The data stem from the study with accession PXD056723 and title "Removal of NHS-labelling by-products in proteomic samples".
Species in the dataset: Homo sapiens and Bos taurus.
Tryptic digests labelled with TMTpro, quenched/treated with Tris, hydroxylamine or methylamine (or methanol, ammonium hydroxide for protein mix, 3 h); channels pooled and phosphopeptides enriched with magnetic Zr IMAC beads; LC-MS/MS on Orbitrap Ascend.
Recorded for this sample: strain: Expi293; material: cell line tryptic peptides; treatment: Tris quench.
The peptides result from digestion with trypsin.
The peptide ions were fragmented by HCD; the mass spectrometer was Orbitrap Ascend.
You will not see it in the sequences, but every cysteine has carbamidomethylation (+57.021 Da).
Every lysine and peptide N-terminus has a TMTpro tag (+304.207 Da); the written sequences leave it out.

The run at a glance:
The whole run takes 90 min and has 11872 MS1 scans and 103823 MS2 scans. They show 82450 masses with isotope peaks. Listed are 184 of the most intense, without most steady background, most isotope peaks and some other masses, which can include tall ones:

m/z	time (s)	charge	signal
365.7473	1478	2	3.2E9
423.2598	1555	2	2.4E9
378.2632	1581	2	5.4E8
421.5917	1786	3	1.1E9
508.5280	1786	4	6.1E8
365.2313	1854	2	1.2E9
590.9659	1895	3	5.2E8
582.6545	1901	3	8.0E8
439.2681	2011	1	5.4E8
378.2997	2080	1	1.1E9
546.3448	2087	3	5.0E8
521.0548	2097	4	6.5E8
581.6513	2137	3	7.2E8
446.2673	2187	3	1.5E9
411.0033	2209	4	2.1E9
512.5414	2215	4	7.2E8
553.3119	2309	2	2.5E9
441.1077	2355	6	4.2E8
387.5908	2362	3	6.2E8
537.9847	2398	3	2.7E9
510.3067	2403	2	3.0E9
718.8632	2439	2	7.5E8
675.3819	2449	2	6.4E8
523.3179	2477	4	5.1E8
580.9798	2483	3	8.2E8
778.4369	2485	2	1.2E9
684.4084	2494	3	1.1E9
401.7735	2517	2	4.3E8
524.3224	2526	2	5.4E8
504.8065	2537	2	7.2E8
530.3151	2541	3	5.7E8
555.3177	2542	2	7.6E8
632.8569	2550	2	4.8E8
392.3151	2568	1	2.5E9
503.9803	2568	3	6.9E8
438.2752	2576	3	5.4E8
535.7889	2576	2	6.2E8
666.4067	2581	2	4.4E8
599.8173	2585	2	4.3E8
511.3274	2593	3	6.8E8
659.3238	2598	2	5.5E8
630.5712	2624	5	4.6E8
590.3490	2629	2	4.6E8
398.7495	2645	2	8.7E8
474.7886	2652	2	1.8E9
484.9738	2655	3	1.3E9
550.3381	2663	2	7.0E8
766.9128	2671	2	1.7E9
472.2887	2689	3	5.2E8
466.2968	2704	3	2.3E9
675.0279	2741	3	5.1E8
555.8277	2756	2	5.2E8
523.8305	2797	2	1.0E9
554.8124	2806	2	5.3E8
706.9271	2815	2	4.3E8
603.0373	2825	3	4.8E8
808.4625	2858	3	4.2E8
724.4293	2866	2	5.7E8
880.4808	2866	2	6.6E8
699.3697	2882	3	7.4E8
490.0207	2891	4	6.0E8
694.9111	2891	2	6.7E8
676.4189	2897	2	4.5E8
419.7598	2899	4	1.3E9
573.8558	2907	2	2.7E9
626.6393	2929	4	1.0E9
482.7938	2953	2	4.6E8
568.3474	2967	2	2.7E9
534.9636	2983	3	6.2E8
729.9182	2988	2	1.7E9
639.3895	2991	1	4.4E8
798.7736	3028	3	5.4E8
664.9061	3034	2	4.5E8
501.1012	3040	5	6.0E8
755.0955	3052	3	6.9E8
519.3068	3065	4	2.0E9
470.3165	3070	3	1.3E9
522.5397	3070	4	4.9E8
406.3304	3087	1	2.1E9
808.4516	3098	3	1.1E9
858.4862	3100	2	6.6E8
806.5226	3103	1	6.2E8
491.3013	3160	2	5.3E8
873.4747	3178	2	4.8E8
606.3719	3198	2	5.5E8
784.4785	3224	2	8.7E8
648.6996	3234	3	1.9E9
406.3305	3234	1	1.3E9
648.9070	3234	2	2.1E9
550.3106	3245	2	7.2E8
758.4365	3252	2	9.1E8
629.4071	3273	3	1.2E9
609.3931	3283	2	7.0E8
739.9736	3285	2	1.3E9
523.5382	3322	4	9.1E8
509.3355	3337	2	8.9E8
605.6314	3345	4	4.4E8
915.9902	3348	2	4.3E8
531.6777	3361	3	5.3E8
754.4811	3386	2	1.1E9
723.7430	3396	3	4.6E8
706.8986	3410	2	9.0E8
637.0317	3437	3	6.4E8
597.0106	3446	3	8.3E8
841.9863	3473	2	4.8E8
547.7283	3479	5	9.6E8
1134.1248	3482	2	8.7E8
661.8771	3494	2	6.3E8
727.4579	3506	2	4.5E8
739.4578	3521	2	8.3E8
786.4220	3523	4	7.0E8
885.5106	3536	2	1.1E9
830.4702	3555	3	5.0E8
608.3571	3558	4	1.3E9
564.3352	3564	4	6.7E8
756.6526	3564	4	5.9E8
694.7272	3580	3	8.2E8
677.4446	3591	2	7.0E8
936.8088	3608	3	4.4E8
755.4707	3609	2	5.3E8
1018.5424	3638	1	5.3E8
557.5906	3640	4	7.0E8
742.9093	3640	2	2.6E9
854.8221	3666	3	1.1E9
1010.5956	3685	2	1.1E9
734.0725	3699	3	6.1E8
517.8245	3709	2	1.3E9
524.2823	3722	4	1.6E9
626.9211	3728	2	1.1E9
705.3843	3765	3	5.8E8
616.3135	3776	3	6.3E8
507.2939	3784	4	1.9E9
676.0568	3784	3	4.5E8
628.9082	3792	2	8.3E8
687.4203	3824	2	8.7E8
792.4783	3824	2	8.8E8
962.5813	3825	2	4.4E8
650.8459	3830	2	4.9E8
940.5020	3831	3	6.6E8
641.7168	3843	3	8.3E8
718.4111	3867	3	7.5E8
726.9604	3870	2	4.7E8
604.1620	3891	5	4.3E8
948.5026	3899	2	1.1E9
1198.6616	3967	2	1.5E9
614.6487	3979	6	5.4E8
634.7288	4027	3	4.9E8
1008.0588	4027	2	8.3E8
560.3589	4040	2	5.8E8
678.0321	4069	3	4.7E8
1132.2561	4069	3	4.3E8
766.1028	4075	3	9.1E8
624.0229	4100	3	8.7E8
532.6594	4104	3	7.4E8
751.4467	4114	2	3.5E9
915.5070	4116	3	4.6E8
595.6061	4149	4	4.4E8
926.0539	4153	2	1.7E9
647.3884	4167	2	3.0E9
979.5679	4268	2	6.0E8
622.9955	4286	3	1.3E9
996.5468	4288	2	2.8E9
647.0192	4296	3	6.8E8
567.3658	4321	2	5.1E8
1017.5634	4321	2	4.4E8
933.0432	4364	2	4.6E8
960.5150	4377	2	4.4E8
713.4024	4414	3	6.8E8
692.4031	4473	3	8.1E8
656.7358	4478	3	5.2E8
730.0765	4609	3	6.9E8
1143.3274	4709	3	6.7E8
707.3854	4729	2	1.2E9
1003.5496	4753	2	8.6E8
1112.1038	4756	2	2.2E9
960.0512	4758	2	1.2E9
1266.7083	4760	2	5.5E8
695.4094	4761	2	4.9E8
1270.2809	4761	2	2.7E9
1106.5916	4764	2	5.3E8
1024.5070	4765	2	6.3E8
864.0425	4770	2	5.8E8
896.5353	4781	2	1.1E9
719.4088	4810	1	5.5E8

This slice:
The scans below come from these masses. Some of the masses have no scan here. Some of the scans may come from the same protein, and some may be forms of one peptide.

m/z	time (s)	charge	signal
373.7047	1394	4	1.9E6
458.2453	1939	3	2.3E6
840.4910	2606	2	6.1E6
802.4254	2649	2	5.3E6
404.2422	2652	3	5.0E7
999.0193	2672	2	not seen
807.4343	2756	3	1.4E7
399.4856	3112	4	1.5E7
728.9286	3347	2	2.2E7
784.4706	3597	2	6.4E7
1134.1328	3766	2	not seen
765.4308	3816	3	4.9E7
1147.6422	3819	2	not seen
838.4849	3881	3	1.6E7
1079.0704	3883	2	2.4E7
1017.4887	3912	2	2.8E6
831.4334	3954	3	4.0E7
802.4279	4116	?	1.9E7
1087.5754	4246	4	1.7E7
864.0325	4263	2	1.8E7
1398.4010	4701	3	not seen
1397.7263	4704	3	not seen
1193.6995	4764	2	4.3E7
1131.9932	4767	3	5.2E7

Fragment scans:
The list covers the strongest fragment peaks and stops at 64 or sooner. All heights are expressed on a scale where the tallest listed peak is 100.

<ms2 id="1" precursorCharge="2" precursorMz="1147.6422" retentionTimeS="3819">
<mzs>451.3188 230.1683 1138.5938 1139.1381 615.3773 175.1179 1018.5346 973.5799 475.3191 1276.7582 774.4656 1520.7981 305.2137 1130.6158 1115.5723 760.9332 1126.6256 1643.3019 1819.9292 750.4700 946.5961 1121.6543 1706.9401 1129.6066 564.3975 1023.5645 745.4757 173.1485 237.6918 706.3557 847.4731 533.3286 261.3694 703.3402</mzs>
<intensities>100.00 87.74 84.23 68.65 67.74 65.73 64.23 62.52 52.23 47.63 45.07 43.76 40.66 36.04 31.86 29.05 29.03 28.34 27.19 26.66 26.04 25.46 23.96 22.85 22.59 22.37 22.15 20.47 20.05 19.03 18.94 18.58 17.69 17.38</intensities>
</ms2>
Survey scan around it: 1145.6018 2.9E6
Suggested sequence: GILADEDSSRPVWLK - 99%
Source protein: Fatty acid synthase (FASN, P49327)
Assignments: 305.2137 (cleaved tag) | 451.3188 (y1) | 475.3191 (b2) | 564.3975 (y2) | 750.4700 (y3) | 760.9332 (y10^2+) | 774.4656 (b5) | 946.5961 (y5) | 1018.5346 (b7) | 1139.1381 (precursor-17^2+) | 1276.7582 (y8)

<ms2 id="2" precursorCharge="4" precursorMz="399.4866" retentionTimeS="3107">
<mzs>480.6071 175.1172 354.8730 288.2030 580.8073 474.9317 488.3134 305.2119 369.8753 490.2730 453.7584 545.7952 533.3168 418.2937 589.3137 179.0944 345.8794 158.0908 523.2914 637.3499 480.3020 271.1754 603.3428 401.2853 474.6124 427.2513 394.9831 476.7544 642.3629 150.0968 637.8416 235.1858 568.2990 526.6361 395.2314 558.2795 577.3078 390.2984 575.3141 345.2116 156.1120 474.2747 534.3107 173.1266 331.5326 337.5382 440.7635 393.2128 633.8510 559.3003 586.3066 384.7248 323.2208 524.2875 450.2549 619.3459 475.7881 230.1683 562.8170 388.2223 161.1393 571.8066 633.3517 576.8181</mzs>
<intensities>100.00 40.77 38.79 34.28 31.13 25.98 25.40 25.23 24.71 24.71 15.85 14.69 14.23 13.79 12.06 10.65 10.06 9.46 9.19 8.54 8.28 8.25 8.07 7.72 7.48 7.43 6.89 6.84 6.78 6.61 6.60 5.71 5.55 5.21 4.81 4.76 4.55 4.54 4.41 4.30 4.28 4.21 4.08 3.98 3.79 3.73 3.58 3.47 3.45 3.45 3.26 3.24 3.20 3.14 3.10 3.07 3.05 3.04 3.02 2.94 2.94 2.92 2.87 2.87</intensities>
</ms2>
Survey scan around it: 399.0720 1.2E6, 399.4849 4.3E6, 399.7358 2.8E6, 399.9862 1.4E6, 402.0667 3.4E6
Suggested sequence: LDRFRDSILR - 99%
Source protein: Fatty acid synthase (FASN, P49327)
Assignments: 158.0908 (y1-17) | 175.1172 (y1) | 271.1754 (y2-17) | 288.2030 (y2) | 305.2119 (cleaved tag) | 331.5326 (b5^3+) | 345.2116 (b3^2+) | 354.8730 (y8^3+) | 369.8753 (b6^3+) | 390.2984 (a1) | 393.2128 (y9^3+) | 394.9831 (precursor-18^4+) | 395.2314 (precursor-17^4+) | 401.2853 (y3) | 418.2937 (b1) | 453.7584 (y7^2+) | 474.2747 (b9^3+) | 488.3134 (y4) | 523.2914 (y8-17^2+) | 533.3168 (b2) | 545.7952 (b6-17^2+) | 580.8073 (y9-17^2+) | 586.3066 (y5-17) | 589.3137 (y9^2+) | 603.3428 (y5)

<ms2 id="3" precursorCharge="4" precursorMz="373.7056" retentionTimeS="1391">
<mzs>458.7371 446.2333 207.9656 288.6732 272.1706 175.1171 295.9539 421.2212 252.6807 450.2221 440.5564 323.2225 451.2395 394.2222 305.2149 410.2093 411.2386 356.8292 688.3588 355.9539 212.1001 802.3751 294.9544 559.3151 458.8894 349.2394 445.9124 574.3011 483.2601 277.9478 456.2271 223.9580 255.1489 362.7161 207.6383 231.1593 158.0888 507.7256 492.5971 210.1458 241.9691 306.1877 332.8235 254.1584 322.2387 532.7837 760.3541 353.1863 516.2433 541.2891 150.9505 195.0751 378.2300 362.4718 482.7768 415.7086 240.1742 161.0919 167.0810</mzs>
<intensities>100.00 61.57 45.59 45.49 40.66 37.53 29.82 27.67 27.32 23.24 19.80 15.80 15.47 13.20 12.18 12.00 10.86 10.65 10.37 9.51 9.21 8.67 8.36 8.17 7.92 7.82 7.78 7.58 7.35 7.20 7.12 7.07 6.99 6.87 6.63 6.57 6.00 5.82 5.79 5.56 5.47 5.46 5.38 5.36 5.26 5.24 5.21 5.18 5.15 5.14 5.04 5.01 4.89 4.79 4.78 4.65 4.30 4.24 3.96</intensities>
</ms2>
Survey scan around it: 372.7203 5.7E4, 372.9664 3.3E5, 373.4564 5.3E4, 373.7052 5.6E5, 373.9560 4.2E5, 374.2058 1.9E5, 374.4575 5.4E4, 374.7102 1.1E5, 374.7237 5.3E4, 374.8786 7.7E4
Suggested sequence: RDPNNYRPR - 99%
Source protein: ATP-binding cassette sub-family E member 1 (ABCE1, P61221)
Assignments: 158.0888 (y1-17) | 175.1171 (y1) | 212.1001 (internal-PN) | 231.1593 (b1^2+) | 254.1584 (y2-18) | 255.1489 (y2-17) | 272.1706 (y2) | 288.6732 (b2^2+) | 353.1863 (y5^2+) | 394.2222 (b4^2+) | 410.2093 (y6^2+) | 411.2386 (y3-17) | 450.2221 (y7-17^2+) | 451.2395 (b5^2+) | 458.7371 (y7^2+) | 516.2433 (y8^2+) | 532.7837 (b6^2+) | 559.3151 (b2-17) | 574.3011 (y4-17) | 688.3588 (y5-17) | 802.3751 (y6-17)

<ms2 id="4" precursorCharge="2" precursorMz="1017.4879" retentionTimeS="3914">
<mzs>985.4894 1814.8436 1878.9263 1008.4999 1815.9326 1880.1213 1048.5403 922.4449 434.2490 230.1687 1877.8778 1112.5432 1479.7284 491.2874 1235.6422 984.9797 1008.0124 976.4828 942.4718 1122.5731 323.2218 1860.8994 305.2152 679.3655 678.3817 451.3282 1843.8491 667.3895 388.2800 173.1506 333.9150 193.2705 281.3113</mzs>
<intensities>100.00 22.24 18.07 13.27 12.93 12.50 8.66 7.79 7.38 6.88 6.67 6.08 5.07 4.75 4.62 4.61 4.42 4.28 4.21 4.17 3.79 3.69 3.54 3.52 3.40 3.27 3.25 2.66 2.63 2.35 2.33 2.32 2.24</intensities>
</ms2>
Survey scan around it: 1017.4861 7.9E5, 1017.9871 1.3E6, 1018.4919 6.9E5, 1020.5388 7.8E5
Suggested sequence: WTSQDSLLGM(ox)EFSGR - 90%
Source protein: Fatty acid synthase (FASN, P49327)
Assignments: 491.2874 (b1) | 679.3655 (b3) | 922.4449 (b5) | 985.4894 (precursor-64^2+) | 1122.5731 (b7) | 1235.6422 (b8)

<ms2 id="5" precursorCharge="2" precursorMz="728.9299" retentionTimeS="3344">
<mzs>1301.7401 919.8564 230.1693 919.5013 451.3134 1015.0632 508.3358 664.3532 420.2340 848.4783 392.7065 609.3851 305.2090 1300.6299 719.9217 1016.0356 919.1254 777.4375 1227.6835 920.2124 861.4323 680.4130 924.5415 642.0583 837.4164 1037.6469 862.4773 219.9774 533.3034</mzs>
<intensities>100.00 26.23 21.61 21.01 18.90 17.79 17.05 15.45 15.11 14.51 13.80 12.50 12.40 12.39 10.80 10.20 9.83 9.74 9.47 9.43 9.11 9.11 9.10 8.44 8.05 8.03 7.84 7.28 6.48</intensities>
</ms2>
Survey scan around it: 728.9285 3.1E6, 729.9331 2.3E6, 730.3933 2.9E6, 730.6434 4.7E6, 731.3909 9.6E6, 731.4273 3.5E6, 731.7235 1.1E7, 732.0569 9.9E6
Suggested sequence: DIMLATGK - 99%
Source protein: Fatty acid synthase (FASN, P49327)
Assignments: 305.2090 (cleaved tag) | 420.2340 (b1) | 451.3134 (y1) | 508.3358 (y2) | 609.3851 (y3) | 664.3532 (b3) | 680.4130 (y4) | 719.9217 (precursor-18^2+) | 777.4375 (b4) | 848.4783 (b5) | 924.5415 (y6) | 1037.6469 (y7)

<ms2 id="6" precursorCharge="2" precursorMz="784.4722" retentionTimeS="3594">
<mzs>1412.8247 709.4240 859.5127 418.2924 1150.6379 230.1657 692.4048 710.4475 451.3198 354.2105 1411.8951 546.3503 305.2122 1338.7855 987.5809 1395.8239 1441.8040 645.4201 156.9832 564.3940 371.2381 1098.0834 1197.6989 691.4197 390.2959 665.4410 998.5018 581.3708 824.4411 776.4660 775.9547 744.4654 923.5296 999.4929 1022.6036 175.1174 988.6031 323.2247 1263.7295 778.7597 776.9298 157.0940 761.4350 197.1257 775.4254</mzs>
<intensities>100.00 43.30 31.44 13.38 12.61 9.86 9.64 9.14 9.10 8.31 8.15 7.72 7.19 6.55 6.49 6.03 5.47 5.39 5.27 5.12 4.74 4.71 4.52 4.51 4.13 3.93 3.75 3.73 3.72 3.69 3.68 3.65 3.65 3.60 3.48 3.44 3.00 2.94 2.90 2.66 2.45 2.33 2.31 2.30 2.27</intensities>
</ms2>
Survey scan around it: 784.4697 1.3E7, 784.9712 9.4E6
Suggested sequence: LQVVDQPLPVR - 99%
Source protein: Fatty acid synthase (FASN, P49327)
Assignments: 175.1174 (y1) | 197.1257 (internal-PV) | 305.2122 (cleaved tag) | 354.2105 (y3-17) | 371.2381 (y3) | 390.2959 (a1) | 418.2924 (b1) | 546.3503 (b2) | 581.3708 (y5) | 645.4201 (b3) | 692.4048 (y6-17) | 709.4240 (y6) | 775.9547 (precursor-17^2+) | 824.4411 (y7) | 859.5127 (b5) | 923.5296 (y8) | 987.5809 (b6) | 1022.6036 (y9) | 1150.6379 (y10) | 1197.6989 (b8)

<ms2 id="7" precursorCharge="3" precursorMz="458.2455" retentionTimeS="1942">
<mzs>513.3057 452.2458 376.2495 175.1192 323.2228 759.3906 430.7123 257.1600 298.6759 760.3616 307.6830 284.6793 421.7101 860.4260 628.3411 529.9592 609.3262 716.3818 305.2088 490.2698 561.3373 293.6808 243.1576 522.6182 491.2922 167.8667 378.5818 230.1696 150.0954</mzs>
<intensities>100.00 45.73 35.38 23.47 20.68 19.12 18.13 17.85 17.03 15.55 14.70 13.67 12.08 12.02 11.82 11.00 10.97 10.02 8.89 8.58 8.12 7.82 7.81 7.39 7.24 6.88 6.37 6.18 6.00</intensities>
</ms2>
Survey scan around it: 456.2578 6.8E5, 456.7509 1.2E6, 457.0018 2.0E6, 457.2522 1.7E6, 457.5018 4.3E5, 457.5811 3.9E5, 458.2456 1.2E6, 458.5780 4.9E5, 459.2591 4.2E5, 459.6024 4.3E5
Suggested sequence: AHTMDPQLR - 99%
Source protein: Fatty acid synthase (FASN, P49327)
Assignments: 175.1192 (y1) | 257.1600 (b2^2+) | 298.6759 (b3-18^2+) | 307.6830 (b3^2+) | 376.2495 (b1) | 421.7101 (b5-18^2+) | 430.7123 (b5^2+) | 452.2458 (precursor-18^3+) | 513.3057 (b2) | 628.3411 (y5) | 759.3906 (y6) | 860.4260 (b5)

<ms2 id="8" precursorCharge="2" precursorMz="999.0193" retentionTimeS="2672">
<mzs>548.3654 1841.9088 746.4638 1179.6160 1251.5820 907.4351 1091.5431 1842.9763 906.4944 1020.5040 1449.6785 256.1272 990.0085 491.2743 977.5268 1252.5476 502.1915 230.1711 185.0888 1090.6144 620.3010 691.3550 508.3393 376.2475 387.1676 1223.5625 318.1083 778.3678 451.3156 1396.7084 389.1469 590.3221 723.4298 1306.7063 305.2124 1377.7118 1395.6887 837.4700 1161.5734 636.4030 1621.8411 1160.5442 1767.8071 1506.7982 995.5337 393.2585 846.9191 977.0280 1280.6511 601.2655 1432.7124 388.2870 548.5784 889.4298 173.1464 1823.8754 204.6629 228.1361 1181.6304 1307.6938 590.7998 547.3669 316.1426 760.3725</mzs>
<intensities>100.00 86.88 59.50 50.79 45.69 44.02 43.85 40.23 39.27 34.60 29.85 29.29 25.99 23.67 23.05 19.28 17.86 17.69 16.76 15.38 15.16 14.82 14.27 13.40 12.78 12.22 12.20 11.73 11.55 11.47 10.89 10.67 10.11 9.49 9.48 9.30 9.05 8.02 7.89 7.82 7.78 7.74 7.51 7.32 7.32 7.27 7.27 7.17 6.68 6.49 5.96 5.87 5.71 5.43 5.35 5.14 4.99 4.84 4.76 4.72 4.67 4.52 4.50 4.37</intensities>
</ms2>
Suggested sequence: ADEASELACPTPK - 99%
Source protein: Fatty acid synthase (FASN, P49327)
Assignments: 305.2124 (cleaved tag) | 376.2475 (b1) | 451.3156 (y1) | 491.2743 (b2) | 548.3654 (y2) | 691.3550 (b4) | 746.4638 (y4) | 760.3725 (b5-18) | 778.3678 (b5) | 889.4298 (b6-18) | 906.4944 (y5) | 907.4351 (b6) | 977.5268 (y6) | 990.0085 (precursor-18^2+) | 1020.5040 (b7) | 1090.6144 (y7) | 1091.5431 (b8) | 1251.5820 (b9) | 1306.7063 (y9) | 1377.7118 (y10) | 1449.6785 (b11) | 1506.7982 (y11)

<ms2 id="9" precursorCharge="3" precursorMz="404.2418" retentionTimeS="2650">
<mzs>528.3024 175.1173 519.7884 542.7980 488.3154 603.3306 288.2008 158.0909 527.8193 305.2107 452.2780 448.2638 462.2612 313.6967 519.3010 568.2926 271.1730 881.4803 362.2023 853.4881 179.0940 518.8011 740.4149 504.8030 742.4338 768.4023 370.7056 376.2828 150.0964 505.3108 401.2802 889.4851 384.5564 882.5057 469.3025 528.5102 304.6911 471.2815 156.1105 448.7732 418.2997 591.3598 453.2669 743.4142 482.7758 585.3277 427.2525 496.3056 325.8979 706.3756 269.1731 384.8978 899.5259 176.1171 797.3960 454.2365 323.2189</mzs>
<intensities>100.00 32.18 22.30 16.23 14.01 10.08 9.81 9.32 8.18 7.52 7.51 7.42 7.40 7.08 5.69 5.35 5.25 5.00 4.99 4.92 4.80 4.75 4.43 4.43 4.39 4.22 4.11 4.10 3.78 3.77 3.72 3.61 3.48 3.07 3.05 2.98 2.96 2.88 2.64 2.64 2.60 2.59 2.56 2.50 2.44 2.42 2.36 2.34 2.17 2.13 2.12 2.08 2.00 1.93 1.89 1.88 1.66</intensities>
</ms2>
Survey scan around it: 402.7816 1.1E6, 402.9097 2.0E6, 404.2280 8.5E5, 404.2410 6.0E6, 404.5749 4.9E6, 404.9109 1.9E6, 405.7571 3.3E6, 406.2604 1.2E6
Against scan 2, the neutral mass is about 384.21 Da lighter. Shared peaks include that scan's y1, y2, y3, y4 and y5.
Suggested sequence: FRDSILR - 99%
Source protein: Fatty acid synthase (FASN, P49327)
Assignments: 158.0909 (y1-17) | 175.1173 (y1) | 271.1730 (y2-17) | 288.2008 (y2) | 304.6911 (b2^2+) | 305.2107 (cleaved tag) | 362.2023 (b3^2+) | 401.2802 (y3) | 452.2780 (b1) | 453.2669 (b5-18^2+) | 462.2612 (b5^2+) | 471.2815 (y4-17) | 488.3154 (y4) | 518.8011 (b6^2+) | 519.3010 (b6^2+ iso1) | 585.3277 (y5-18) | 591.3598 (b2-17) | 603.3306 (y5) | 706.3756 (b3-17)

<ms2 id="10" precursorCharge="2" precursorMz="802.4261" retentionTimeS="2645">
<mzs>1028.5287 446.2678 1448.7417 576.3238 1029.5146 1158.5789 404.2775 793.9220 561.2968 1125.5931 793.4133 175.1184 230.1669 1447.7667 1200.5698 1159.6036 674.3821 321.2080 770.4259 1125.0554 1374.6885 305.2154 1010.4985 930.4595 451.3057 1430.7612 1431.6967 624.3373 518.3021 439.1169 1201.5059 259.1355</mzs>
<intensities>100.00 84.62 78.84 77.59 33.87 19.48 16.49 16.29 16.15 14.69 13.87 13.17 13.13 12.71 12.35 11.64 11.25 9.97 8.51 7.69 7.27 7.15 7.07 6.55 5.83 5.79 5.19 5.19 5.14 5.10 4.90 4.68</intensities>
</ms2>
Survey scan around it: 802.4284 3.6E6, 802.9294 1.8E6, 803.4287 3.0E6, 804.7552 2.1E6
Suggested sequence: VGDPQELN(deam)GITR - 99%
Source protein: Fatty acid synthase (FASN, P49327)
Assignments: 175.1184 (y1) | 259.1355 (y2-17) | 404.2775 (b1) | 446.2678 (y4) | 561.2968 (y5) | 576.3238 (b3) | 674.3821 (y6) | 793.4133 (precursor-18^2+) | 793.9220 (precursor-17^2+) | 930.4595 (b6) | 1010.4985 (y9-18) | 1028.5287 (y9) | 1158.5789 (b8) | 1200.5698 (y11)

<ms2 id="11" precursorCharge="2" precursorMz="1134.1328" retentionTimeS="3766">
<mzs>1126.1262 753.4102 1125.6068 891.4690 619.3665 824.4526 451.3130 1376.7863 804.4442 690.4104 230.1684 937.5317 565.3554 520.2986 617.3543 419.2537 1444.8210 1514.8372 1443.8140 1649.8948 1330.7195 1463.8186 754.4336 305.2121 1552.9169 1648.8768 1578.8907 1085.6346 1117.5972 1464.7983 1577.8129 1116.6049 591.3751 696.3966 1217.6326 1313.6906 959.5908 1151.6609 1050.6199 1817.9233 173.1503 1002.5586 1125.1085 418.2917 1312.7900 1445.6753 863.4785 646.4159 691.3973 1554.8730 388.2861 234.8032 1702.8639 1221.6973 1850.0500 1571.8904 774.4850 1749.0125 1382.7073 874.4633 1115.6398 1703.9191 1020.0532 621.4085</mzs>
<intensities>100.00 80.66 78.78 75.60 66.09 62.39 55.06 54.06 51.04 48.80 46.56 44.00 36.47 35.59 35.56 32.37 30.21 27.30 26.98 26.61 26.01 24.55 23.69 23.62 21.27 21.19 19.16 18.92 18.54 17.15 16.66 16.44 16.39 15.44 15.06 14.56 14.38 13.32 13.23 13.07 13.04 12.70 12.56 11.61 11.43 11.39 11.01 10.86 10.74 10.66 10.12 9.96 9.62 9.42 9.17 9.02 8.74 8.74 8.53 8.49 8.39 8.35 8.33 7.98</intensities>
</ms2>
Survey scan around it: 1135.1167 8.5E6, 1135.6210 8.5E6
Suggested sequence: NTVANSPQTLLAGMNK - 99%
Source protein: ATP-binding cassette sub-family E member 1 (ABCE1, P61221)
Assignments: 305.2121 (cleaved tag) | 419.2537 (b1) | 451.3130 (y1) | 520.2986 (b2) | 565.3554 (y2) | 591.3751 (a3) | 619.3665 (b3) | 690.4104 (b4) | 696.3966 (y3) | 753.4102 (y4) | 804.4442 (b5) | 824.4526 (y5) | 863.4785 (a6) | 874.4633 (b6-17) | 891.4690 (b6) | 937.5317 (y6) | 1050.6199 (y7) | 1116.6049 (b8) | 1125.1085 (precursor-18^2+) | 1125.6068 (precursor-17^2+) | 1151.6609 (y8) | 1217.6326 (b9) | 1313.6906 (b10-17) | 1330.7195 (b10) | 1376.7863 (y10) | 1443.8140 (b11) | 1444.8210 (b11 iso1) | 1463.8186 (y11) | 1514.8372 (b12) | 1554.8730 (b13-17) | 1571.8904 (b13) | 1648.8768 (y13) | 1702.8639 (b14)

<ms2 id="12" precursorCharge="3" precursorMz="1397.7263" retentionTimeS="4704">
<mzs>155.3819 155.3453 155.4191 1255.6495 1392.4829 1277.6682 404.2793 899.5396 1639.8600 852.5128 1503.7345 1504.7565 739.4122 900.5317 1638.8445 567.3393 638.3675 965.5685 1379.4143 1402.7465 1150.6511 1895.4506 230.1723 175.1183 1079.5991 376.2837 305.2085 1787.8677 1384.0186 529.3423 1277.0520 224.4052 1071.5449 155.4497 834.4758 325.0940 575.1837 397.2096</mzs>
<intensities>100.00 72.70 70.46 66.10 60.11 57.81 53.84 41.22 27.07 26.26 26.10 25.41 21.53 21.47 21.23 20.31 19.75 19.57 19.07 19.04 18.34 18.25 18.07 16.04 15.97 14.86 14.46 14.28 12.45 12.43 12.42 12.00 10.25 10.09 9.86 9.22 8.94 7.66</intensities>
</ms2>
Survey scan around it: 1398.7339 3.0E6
Suggested sequence: VYATILNAGTNTDGFKEQGVTFPSGDIQEQLIR - 90%
Source protein: Fatty acid synthase (FASN, P49327)
Assignments: 175.1183 (y1) | 376.2837 (a1) | 404.2793 (b1) | 529.3423 (y4) | 567.3393 (b2) | 638.3675 (b3) | 739.4122 (b4) | 852.5128 (b5) | 899.5396 (y7) | 1150.6511 (b8) | 1255.6495 (y11) | 1402.7465 (y12) | 1638.8445 (b13) | 1639.8600 (b13 iso1)

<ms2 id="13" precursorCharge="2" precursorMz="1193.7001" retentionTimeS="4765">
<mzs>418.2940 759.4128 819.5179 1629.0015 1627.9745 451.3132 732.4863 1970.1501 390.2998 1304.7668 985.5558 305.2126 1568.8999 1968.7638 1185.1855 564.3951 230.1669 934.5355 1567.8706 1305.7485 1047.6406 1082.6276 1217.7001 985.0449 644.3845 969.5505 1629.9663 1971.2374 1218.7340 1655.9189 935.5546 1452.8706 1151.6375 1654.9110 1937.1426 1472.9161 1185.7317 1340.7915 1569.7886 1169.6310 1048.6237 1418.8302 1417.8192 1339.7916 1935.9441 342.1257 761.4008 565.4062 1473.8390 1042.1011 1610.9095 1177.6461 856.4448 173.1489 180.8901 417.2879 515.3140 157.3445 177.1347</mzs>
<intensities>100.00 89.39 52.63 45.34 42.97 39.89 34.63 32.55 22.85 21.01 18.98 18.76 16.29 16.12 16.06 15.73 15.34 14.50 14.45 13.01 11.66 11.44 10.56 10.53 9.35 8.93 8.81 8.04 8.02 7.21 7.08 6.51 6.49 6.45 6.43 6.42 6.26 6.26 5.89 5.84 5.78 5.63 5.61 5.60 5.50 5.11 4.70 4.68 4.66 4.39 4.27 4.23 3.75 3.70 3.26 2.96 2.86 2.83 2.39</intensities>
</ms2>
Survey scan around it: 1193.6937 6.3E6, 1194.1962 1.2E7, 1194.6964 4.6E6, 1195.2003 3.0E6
Suggested sequence: LPEDPLLSGLLDSPALK - 99%
Source protein: Fatty acid synthase (FASN, P49327)
Assignments: 305.2126 (cleaved tag) | 342.1257 (internal-PED) | 390.2998 (a1) | 418.2940 (b1) | 451.3132 (y1) | 564.3951 (y2) | 644.3845 (b3) | 732.4863 (y4) | 759.4128 (b4) | 819.5179 (y5) | 934.5355 (y6) | 969.5505 (b6) | 985.0449 (y16^2+) | 1047.6406 (y7) | 1082.6276 (b7) | 1151.6375 (b8-18) | 1185.1855 (precursor-17^2+) | 1304.7668 (y10) | 1339.7916 (b10) | 1340.7915 (b10 iso1) | 1417.8192 (y11) | 1418.8302 (y11 iso1) | 1452.8706 (b11) | 1567.8706 (b12) | 1627.9745 (y13) | 1654.9110 (b13) | 1655.9189 (b13 iso1)

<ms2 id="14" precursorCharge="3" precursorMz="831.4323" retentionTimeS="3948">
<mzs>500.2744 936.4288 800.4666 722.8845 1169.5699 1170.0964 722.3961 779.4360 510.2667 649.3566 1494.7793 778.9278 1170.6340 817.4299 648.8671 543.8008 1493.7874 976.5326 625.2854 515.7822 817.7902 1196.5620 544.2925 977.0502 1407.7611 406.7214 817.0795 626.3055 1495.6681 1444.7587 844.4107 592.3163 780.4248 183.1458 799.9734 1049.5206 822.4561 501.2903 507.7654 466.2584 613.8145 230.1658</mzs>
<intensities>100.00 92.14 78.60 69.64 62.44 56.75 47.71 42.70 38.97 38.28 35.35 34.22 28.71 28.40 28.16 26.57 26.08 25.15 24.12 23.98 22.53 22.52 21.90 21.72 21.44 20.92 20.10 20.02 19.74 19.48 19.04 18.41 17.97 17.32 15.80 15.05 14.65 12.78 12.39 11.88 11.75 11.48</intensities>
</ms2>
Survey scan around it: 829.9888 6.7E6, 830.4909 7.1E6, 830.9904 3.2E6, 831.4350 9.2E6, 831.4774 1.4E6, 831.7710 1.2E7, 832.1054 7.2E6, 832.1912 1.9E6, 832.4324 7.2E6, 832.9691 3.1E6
Suggested sequence: RPTPQDSPIFLPVDDTSFR - 90%
Source protein: Fatty acid synthase (FASN, P49327)
Assignments: 500.2744 (b6^2+) | 510.2667 (y4) | 543.8008 (b7^2+) | 592.3163 (b8^2+) | 625.2854 (y5) | 648.8671 (b9^2+) | 722.3961 (b10^2+) | 778.9278 (b11^2+) | 779.4360 (b11^2+ iso1) | 936.4288 (y8) | 1049.5206 (y9) | 1493.7874 (y13) | 1494.7793 (y13 iso1)

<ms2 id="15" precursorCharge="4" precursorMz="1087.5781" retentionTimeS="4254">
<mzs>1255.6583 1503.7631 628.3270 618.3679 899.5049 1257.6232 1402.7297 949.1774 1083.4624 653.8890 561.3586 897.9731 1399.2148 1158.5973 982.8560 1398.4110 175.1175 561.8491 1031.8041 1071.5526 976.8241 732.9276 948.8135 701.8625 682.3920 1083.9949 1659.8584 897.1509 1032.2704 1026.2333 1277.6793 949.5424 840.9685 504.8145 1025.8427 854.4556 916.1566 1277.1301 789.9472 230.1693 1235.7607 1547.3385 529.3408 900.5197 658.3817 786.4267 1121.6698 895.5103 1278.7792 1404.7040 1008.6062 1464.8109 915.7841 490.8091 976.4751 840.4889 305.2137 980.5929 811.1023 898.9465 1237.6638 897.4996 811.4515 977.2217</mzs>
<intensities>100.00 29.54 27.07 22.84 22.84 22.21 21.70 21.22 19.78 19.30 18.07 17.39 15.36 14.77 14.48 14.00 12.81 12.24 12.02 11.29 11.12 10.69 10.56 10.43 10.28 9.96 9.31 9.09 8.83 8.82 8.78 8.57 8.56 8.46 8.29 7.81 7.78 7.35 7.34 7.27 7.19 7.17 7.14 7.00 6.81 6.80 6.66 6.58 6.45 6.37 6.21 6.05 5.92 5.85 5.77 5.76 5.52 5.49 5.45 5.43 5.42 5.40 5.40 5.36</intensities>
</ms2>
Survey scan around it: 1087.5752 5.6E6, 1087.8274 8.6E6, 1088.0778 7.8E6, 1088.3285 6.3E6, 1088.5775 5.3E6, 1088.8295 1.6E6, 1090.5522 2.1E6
Relative to scan 12, the neutral mass is about 156.13 Da heavier. Shared peaks include that scan's y1, y4, y11 and y12.
Suggested sequence: RVYATILNAGTNTDGFKEQGVTFPSGDIQEQLIR - 99%
Source protein: Fatty acid synthase (FASN, P49327)
Assignments: 175.1175 (y1) | 305.2137 (cleaved tag) | 504.8145 (b6^2+) | 529.3408 (y4) | 561.3586 (b7^2+) | 618.3679 (b8^2+) | 628.3270 (y11^2+) | 653.8890 (b9^2+) | 658.3817 (y5) | 682.3920 (b10^2+) | 701.8625 (y12^2+) | 732.9276 (b11^2+) | 786.4267 (y6) | 789.9472 (b12^2+) | 811.1023 (b17^3+) | 895.5103 (b5) | 897.9731 (b14^2+) | 1008.6062 (b6) | 1071.5526 (y9) | 1121.6698 (b7) | 1158.5973 (y10) | 1235.7607 (b8) | 1237.6638 (y11-18) | 1255.6583 (y11) | 1402.7297 (y12) | 1464.8109 (b22-17^2+) | 1503.7631 (y13) | 1659.8584 (y15)

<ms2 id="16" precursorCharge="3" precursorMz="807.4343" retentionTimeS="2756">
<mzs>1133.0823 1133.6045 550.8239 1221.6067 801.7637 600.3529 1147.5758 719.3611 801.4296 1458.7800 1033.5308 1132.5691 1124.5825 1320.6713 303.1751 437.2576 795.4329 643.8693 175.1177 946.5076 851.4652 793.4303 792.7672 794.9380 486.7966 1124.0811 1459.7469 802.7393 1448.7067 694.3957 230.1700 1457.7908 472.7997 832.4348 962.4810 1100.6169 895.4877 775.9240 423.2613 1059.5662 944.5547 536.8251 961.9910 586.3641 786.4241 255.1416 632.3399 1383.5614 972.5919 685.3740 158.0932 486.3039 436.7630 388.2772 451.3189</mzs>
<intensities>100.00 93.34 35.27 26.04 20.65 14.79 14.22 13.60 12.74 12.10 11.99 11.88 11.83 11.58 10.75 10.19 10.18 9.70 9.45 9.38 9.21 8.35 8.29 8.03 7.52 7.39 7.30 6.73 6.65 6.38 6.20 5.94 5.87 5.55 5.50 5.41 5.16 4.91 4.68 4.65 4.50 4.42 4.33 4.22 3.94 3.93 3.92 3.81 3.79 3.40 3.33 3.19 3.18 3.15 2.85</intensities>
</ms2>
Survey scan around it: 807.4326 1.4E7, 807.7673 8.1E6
Suggested sequence: RQGVQVQVSTSNISSLEGAR - 99%
Source protein: Fatty acid synthase (FASN, P49327)
Assignments: 158.0932 (y1-17) | 175.1177 (y1) | 303.1751 (y3) | 437.2576 (b5^2+) | 486.7966 (b6^2+) | 550.8239 (b7^2+) | 600.3529 (b8^2+) | 632.3399 (y6) | 643.8693 (b9^2+) | 694.3957 (b10^2+) | 719.3611 (y7) | 786.4241 (b12-17^2+) | 794.9380 (b12^2+) | 795.4329 (b12^2+ iso1) | 801.4296 (precursor-18^3+) | 801.7637 (precursor-17^3+) | 832.4348 (y8) | 851.4652 (b13^2+) | 946.5076 (y9) | 972.5919 (b6) | 1033.5308 (y10) | 1059.5662 (b17^2+) | 1221.6067 (y12) | 1320.6713 (y13) | 1448.7067 (y14) | 1457.7908 (b11-17)

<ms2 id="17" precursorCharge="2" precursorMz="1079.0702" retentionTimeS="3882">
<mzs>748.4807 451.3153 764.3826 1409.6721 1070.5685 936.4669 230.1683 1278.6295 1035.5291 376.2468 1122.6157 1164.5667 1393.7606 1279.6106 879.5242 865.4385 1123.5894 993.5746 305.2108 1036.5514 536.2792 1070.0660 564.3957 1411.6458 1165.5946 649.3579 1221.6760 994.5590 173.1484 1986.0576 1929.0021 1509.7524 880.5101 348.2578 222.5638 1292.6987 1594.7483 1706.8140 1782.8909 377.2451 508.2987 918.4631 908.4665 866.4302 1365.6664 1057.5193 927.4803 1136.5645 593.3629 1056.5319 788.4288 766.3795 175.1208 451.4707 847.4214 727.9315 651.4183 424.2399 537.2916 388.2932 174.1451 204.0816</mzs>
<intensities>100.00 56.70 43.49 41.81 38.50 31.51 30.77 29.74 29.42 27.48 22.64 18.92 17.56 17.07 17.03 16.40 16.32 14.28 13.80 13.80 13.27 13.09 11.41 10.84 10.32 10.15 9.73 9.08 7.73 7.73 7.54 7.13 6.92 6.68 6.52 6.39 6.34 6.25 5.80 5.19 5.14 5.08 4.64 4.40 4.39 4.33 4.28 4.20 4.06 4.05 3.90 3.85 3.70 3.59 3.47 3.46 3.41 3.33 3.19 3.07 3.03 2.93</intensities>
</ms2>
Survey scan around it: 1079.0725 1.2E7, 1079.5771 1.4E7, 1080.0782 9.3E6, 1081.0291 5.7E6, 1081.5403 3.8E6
Suggested sequence: ACLDTAVENMPSLK - 99%
Source protein: Fatty acid synthase (FASN, P49327)
Assignments: 305.2108 (cleaved tag) | 348.2578 (a1) | 376.2468 (b1) | 451.3153 (y1) | 536.2792 (b2) | 564.3957 (y2) | 649.3579 (b3) | 651.4183 (y3) | 748.4807 (y4) | 764.3826 (b4) | 847.4214 (b5-18) | 865.4385 (b5) | 879.5242 (y5) | 918.4631 (b6-18) | 936.4669 (b6) | 993.5746 (y6) | 1035.5291 (b7) | 1070.0660 (precursor-18^2+) | 1070.5685 (precursor-17^2+) | 1122.6157 (y7) | 1164.5667 (b8) | 1221.6760 (y8) | 1278.6295 (b9) | 1292.6987 (y9) | 1393.7606 (y10) | 1409.6721 (b10) | 1706.8140 (b13)

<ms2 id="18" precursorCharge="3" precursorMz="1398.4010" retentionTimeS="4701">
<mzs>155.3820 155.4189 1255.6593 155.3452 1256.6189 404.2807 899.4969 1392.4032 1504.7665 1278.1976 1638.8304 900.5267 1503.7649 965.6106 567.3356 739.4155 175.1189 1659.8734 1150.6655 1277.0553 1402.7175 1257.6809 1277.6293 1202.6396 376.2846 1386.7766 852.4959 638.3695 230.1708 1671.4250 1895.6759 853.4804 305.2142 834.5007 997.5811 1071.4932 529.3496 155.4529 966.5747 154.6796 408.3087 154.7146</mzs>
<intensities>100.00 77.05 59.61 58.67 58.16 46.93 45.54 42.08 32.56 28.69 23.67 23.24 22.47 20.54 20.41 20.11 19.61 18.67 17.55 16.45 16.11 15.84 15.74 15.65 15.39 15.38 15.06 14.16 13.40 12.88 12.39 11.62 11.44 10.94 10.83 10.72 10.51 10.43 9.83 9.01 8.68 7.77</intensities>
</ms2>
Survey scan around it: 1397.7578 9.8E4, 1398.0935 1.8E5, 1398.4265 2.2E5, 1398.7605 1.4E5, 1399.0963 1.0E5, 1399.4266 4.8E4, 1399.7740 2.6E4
Suggested sequence: VYATILNAGTNTDGFKEQGVTFPSGDIQEQLIR selected as M+2 - 85%
Source protein: Fatty acid synthase (FASN, P49327)
Assignments: 175.1189 (y1) | 305.2142 (cleaved tag) | 376.2846 (a1) | 404.2807 (b1) | 529.3496 (y4) | 567.3356 (b2) | 638.3695 (b3) | 739.4155 (b4) | 834.5007 (b5-18) | 852.4959 (b5) | 965.6106 (b6) | 1150.6655 (b8) | 1202.6396 (b17^2+) | 1255.6593 (y11) | 1257.6809 (b18-18^2+) | 1402.7175 (y12) | 1503.7649 (y13) | 1504.7665 (y13 iso1) | 1638.8304 (b13) | 1659.8734 (y15)

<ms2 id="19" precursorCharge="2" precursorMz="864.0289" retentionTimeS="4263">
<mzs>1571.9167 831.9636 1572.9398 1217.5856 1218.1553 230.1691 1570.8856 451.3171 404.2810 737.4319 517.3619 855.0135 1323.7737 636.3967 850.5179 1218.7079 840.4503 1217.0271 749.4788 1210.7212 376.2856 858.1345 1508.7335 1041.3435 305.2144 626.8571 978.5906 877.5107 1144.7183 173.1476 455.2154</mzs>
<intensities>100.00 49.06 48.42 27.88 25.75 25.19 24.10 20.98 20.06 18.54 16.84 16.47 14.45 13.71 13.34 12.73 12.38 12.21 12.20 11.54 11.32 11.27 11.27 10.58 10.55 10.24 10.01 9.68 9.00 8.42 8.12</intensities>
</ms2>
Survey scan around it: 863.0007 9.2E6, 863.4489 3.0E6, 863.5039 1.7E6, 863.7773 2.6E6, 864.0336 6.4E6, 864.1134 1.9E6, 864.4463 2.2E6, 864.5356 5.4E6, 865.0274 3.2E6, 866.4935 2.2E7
Suggested sequence: VLGYIQLGQK - 99%
Source protein: Aldehyde dehydrogenase X, mitochondrial (ALDH1B1, P30837)
Assignments: 305.2144 (cleaved tag) | 376.2856 (a1) | 404.2810 (b1) | 451.3171 (y1) | 517.3619 (b2) | 636.3967 (y3) | 749.4788 (y4) | 978.5906 (b6)

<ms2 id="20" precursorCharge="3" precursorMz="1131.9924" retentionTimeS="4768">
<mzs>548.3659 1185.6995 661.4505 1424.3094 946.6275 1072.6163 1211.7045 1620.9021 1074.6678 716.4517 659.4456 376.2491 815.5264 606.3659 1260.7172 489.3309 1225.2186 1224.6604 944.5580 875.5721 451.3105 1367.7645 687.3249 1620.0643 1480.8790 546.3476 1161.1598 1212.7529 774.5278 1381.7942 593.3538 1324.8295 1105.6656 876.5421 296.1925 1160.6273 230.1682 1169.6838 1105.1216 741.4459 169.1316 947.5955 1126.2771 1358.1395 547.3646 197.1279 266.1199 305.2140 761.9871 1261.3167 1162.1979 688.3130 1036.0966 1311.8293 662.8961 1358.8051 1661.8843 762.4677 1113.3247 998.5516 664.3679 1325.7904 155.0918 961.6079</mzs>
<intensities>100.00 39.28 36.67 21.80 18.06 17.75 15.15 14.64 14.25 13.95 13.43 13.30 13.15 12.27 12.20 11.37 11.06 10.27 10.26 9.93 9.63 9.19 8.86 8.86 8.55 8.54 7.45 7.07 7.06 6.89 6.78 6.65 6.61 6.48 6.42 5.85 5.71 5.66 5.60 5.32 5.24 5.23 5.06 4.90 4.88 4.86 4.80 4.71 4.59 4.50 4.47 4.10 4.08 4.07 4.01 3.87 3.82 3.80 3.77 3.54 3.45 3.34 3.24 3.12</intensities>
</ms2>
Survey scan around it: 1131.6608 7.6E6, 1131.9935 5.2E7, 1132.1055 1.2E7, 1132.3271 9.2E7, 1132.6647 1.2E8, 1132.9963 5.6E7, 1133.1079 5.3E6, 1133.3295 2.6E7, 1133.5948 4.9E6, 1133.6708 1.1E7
Suggested sequence: ALGLGVEQLPVVFEDVVLHQATILPK - 99%
Source protein: Fatty acid synthase (FASN, P49327)
Assignments: 266.1199 (internal-HQ) | 296.1925 (internal-PVV) | 376.2491 (b1) | 451.3105 (y1) | 489.3309 (b2) | 546.3476 (b3) | 548.3659 (y2) | 606.3659 (y8^2+) | 659.4456 (b4) | 661.4505 (y3) | 662.8961 (y9^2+) | 687.3249 (internal-PVVFED) | 716.4517 (b5) | 761.9871 (y11^2+) | 774.5278 (y4) | 815.5264 (b6) | 875.5721 (y5) | 944.5580 (b7) | 946.6275 (y6) | 998.5516 (y15-17^2+) | 1072.6163 (b8) | 1074.6678 (y7) | 1105.1216 (y17^2+) | 1160.6273 (b19^2+) | 1185.6995 (b9) | 1211.7045 (y8) | 1224.6604 (b20^2+) | 1324.8295 (y9) | 1381.7942 (b11) | 1480.8790 (b12)

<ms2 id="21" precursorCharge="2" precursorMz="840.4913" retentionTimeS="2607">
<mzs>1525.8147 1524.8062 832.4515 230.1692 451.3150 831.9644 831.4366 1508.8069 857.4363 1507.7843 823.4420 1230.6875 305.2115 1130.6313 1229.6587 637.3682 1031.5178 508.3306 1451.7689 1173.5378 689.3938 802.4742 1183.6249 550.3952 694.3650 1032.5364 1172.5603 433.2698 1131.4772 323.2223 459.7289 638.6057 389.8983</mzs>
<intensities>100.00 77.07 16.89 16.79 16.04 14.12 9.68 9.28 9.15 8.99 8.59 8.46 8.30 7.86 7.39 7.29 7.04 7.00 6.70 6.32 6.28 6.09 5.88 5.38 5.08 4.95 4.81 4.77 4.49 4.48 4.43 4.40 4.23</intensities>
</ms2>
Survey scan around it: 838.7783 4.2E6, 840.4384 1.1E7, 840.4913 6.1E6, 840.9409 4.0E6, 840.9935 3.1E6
Suggested sequence: QQQLNDVVK - 90%
Source protein: Coilin (COIL, P38432)
Assignments: 433.2698 (b1) | 451.3150 (y1) | 550.3952 (y2) | 689.3938 (b3) | 802.4742 (b4) | 1130.6313 (b7) | 1229.6587 (b8) | 1230.6875 (y8-17)

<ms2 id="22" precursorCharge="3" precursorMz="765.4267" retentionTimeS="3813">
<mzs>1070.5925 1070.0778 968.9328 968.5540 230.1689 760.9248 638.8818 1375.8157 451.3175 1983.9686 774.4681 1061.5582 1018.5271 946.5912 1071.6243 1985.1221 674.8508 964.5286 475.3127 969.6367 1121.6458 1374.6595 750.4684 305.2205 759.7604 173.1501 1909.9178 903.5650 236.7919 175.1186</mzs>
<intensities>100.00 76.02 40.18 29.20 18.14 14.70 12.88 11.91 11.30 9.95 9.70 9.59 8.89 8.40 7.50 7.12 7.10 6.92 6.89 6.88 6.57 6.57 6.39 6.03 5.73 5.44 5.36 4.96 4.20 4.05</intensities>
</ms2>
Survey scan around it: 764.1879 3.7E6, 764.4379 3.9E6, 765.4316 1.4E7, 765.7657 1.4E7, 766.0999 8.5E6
Same neutral mass as scan 1, in a different charge state and at about the same time. Recurring here: scan 1's b2, b5, b7, y1, y3, y5 and y10^2+.
Suggested sequence: GILADEDSSRPVWLK - 90%
Source protein: Fatty acid synthase (FASN, P49327)
Assignments: 451.3175 (y1) | 475.3127 (b2) | 638.8818 (y8^2+) | 674.8508 (b10^2+) | 750.4684 (y3) | 759.7604 (precursor-17^3+) | 760.9248 (y10^2+) | 774.4681 (b5) | 946.5912 (y5) | 1018.5271 (b7)

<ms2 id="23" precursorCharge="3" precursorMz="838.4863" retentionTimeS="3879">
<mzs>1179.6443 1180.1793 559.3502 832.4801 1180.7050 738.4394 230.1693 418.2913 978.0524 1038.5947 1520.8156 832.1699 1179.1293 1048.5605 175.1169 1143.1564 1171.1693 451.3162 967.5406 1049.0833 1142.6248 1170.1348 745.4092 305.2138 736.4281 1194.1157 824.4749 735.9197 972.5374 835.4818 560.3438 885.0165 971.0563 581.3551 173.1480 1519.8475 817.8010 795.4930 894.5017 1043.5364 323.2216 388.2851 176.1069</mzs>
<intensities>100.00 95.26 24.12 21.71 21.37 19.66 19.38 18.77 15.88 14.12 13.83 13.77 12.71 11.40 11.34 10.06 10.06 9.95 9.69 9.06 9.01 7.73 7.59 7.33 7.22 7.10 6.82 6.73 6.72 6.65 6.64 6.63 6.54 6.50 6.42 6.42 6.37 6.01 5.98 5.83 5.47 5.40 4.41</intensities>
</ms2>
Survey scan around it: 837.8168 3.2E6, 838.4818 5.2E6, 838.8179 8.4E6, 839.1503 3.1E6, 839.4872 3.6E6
Suggested sequence: LYTLQDKAQVADVVVSR - 99%
Source protein: Fatty acid synthase (FASN, P49327)
Assignments: 175.1169 (y1) | 305.2138 (cleaved tag) | 418.2913 (b1) | 559.3502 (y5) | 581.3551 (b2) | 738.4394 (y11^2+) | 745.4092 (y7) | 832.4801 (precursor-18^3+) | 835.4818 (b9^2+) | 885.0165 (b10^2+) | 972.5374 (y9) | 978.0524 (b12^2+)

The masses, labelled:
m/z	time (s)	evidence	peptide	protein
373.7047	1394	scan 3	RDPNNYRPR	ABCE1
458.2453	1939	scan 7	AHTMDPQLR	FASN
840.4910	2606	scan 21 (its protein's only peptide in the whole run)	QQQLNDVVK	COIL (rests on one peptide)
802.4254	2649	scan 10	VGDPQELN(deam)GITR	FASN
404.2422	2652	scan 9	FRDSILR	FASN
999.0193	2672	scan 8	ADEASELACPTPK	FASN
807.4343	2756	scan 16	RQGVQVQVSTSNISSLEGAR	FASN
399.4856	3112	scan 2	LDRFRDSILR	FASN
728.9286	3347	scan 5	DIMLATGK	FASN
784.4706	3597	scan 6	LQVVDQPLPVR	FASN
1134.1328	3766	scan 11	NTVANSPQTLLAGMNK	ABCE1
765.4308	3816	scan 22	GILADEDSSRPVWLK	FASN
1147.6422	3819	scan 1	GILADEDSSRPVWLK	FASN
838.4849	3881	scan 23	LYTLQDKAQVADVVVSR	FASN
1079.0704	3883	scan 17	ACLDTAVENMPSLK	FASN
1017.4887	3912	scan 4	WTSQDSLLGM(ox)EFSGR	FASN
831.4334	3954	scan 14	RPTPQDSPIFLPVDDTSFR	FASN
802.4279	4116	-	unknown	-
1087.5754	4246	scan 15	RVYATILNAGTNTDGFKEQGVTFPSGDIQEQLIR	FASN
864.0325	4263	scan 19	VLGYIQLGQK	ALDH1B1
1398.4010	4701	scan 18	VYATILNAGTNTDGFKEQGVTFPSGDIQEQLIR selected as M+2	FASN
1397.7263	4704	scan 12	VYATILNAGTNTDGFKEQGVTFPSGDIQEQLIR	FASN
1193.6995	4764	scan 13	LPEDPLLSGLLDSPALK	FASN
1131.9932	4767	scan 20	ALGLGVEQLPVVFEDVVLHQATILPK	FASN

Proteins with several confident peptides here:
- Scans 1, 2, 4, 5, 6, 7, 8, 9, 10, 12, 13, 14, 15, 16, 17, 18, 20, 22 and 23: 17 peptides of Fatty acid synthase (FASN, P49327). These scans cover residues 72-80, 241-274, 299-310, 374-384, 513-522, 902-927, 1066-1082, 1209-1239, 1405-1423, 1430-1444, 1575-1582, 1592-1606, 1934-1953 and 2194-2206 of its 2511 residues.
- Scans 3 and 11: 2 peptides of ATP-binding cassette sub-family E member 1 (ABCE1, P61221). These scans cover residues 542-557 and 568-576 of its 599 residues.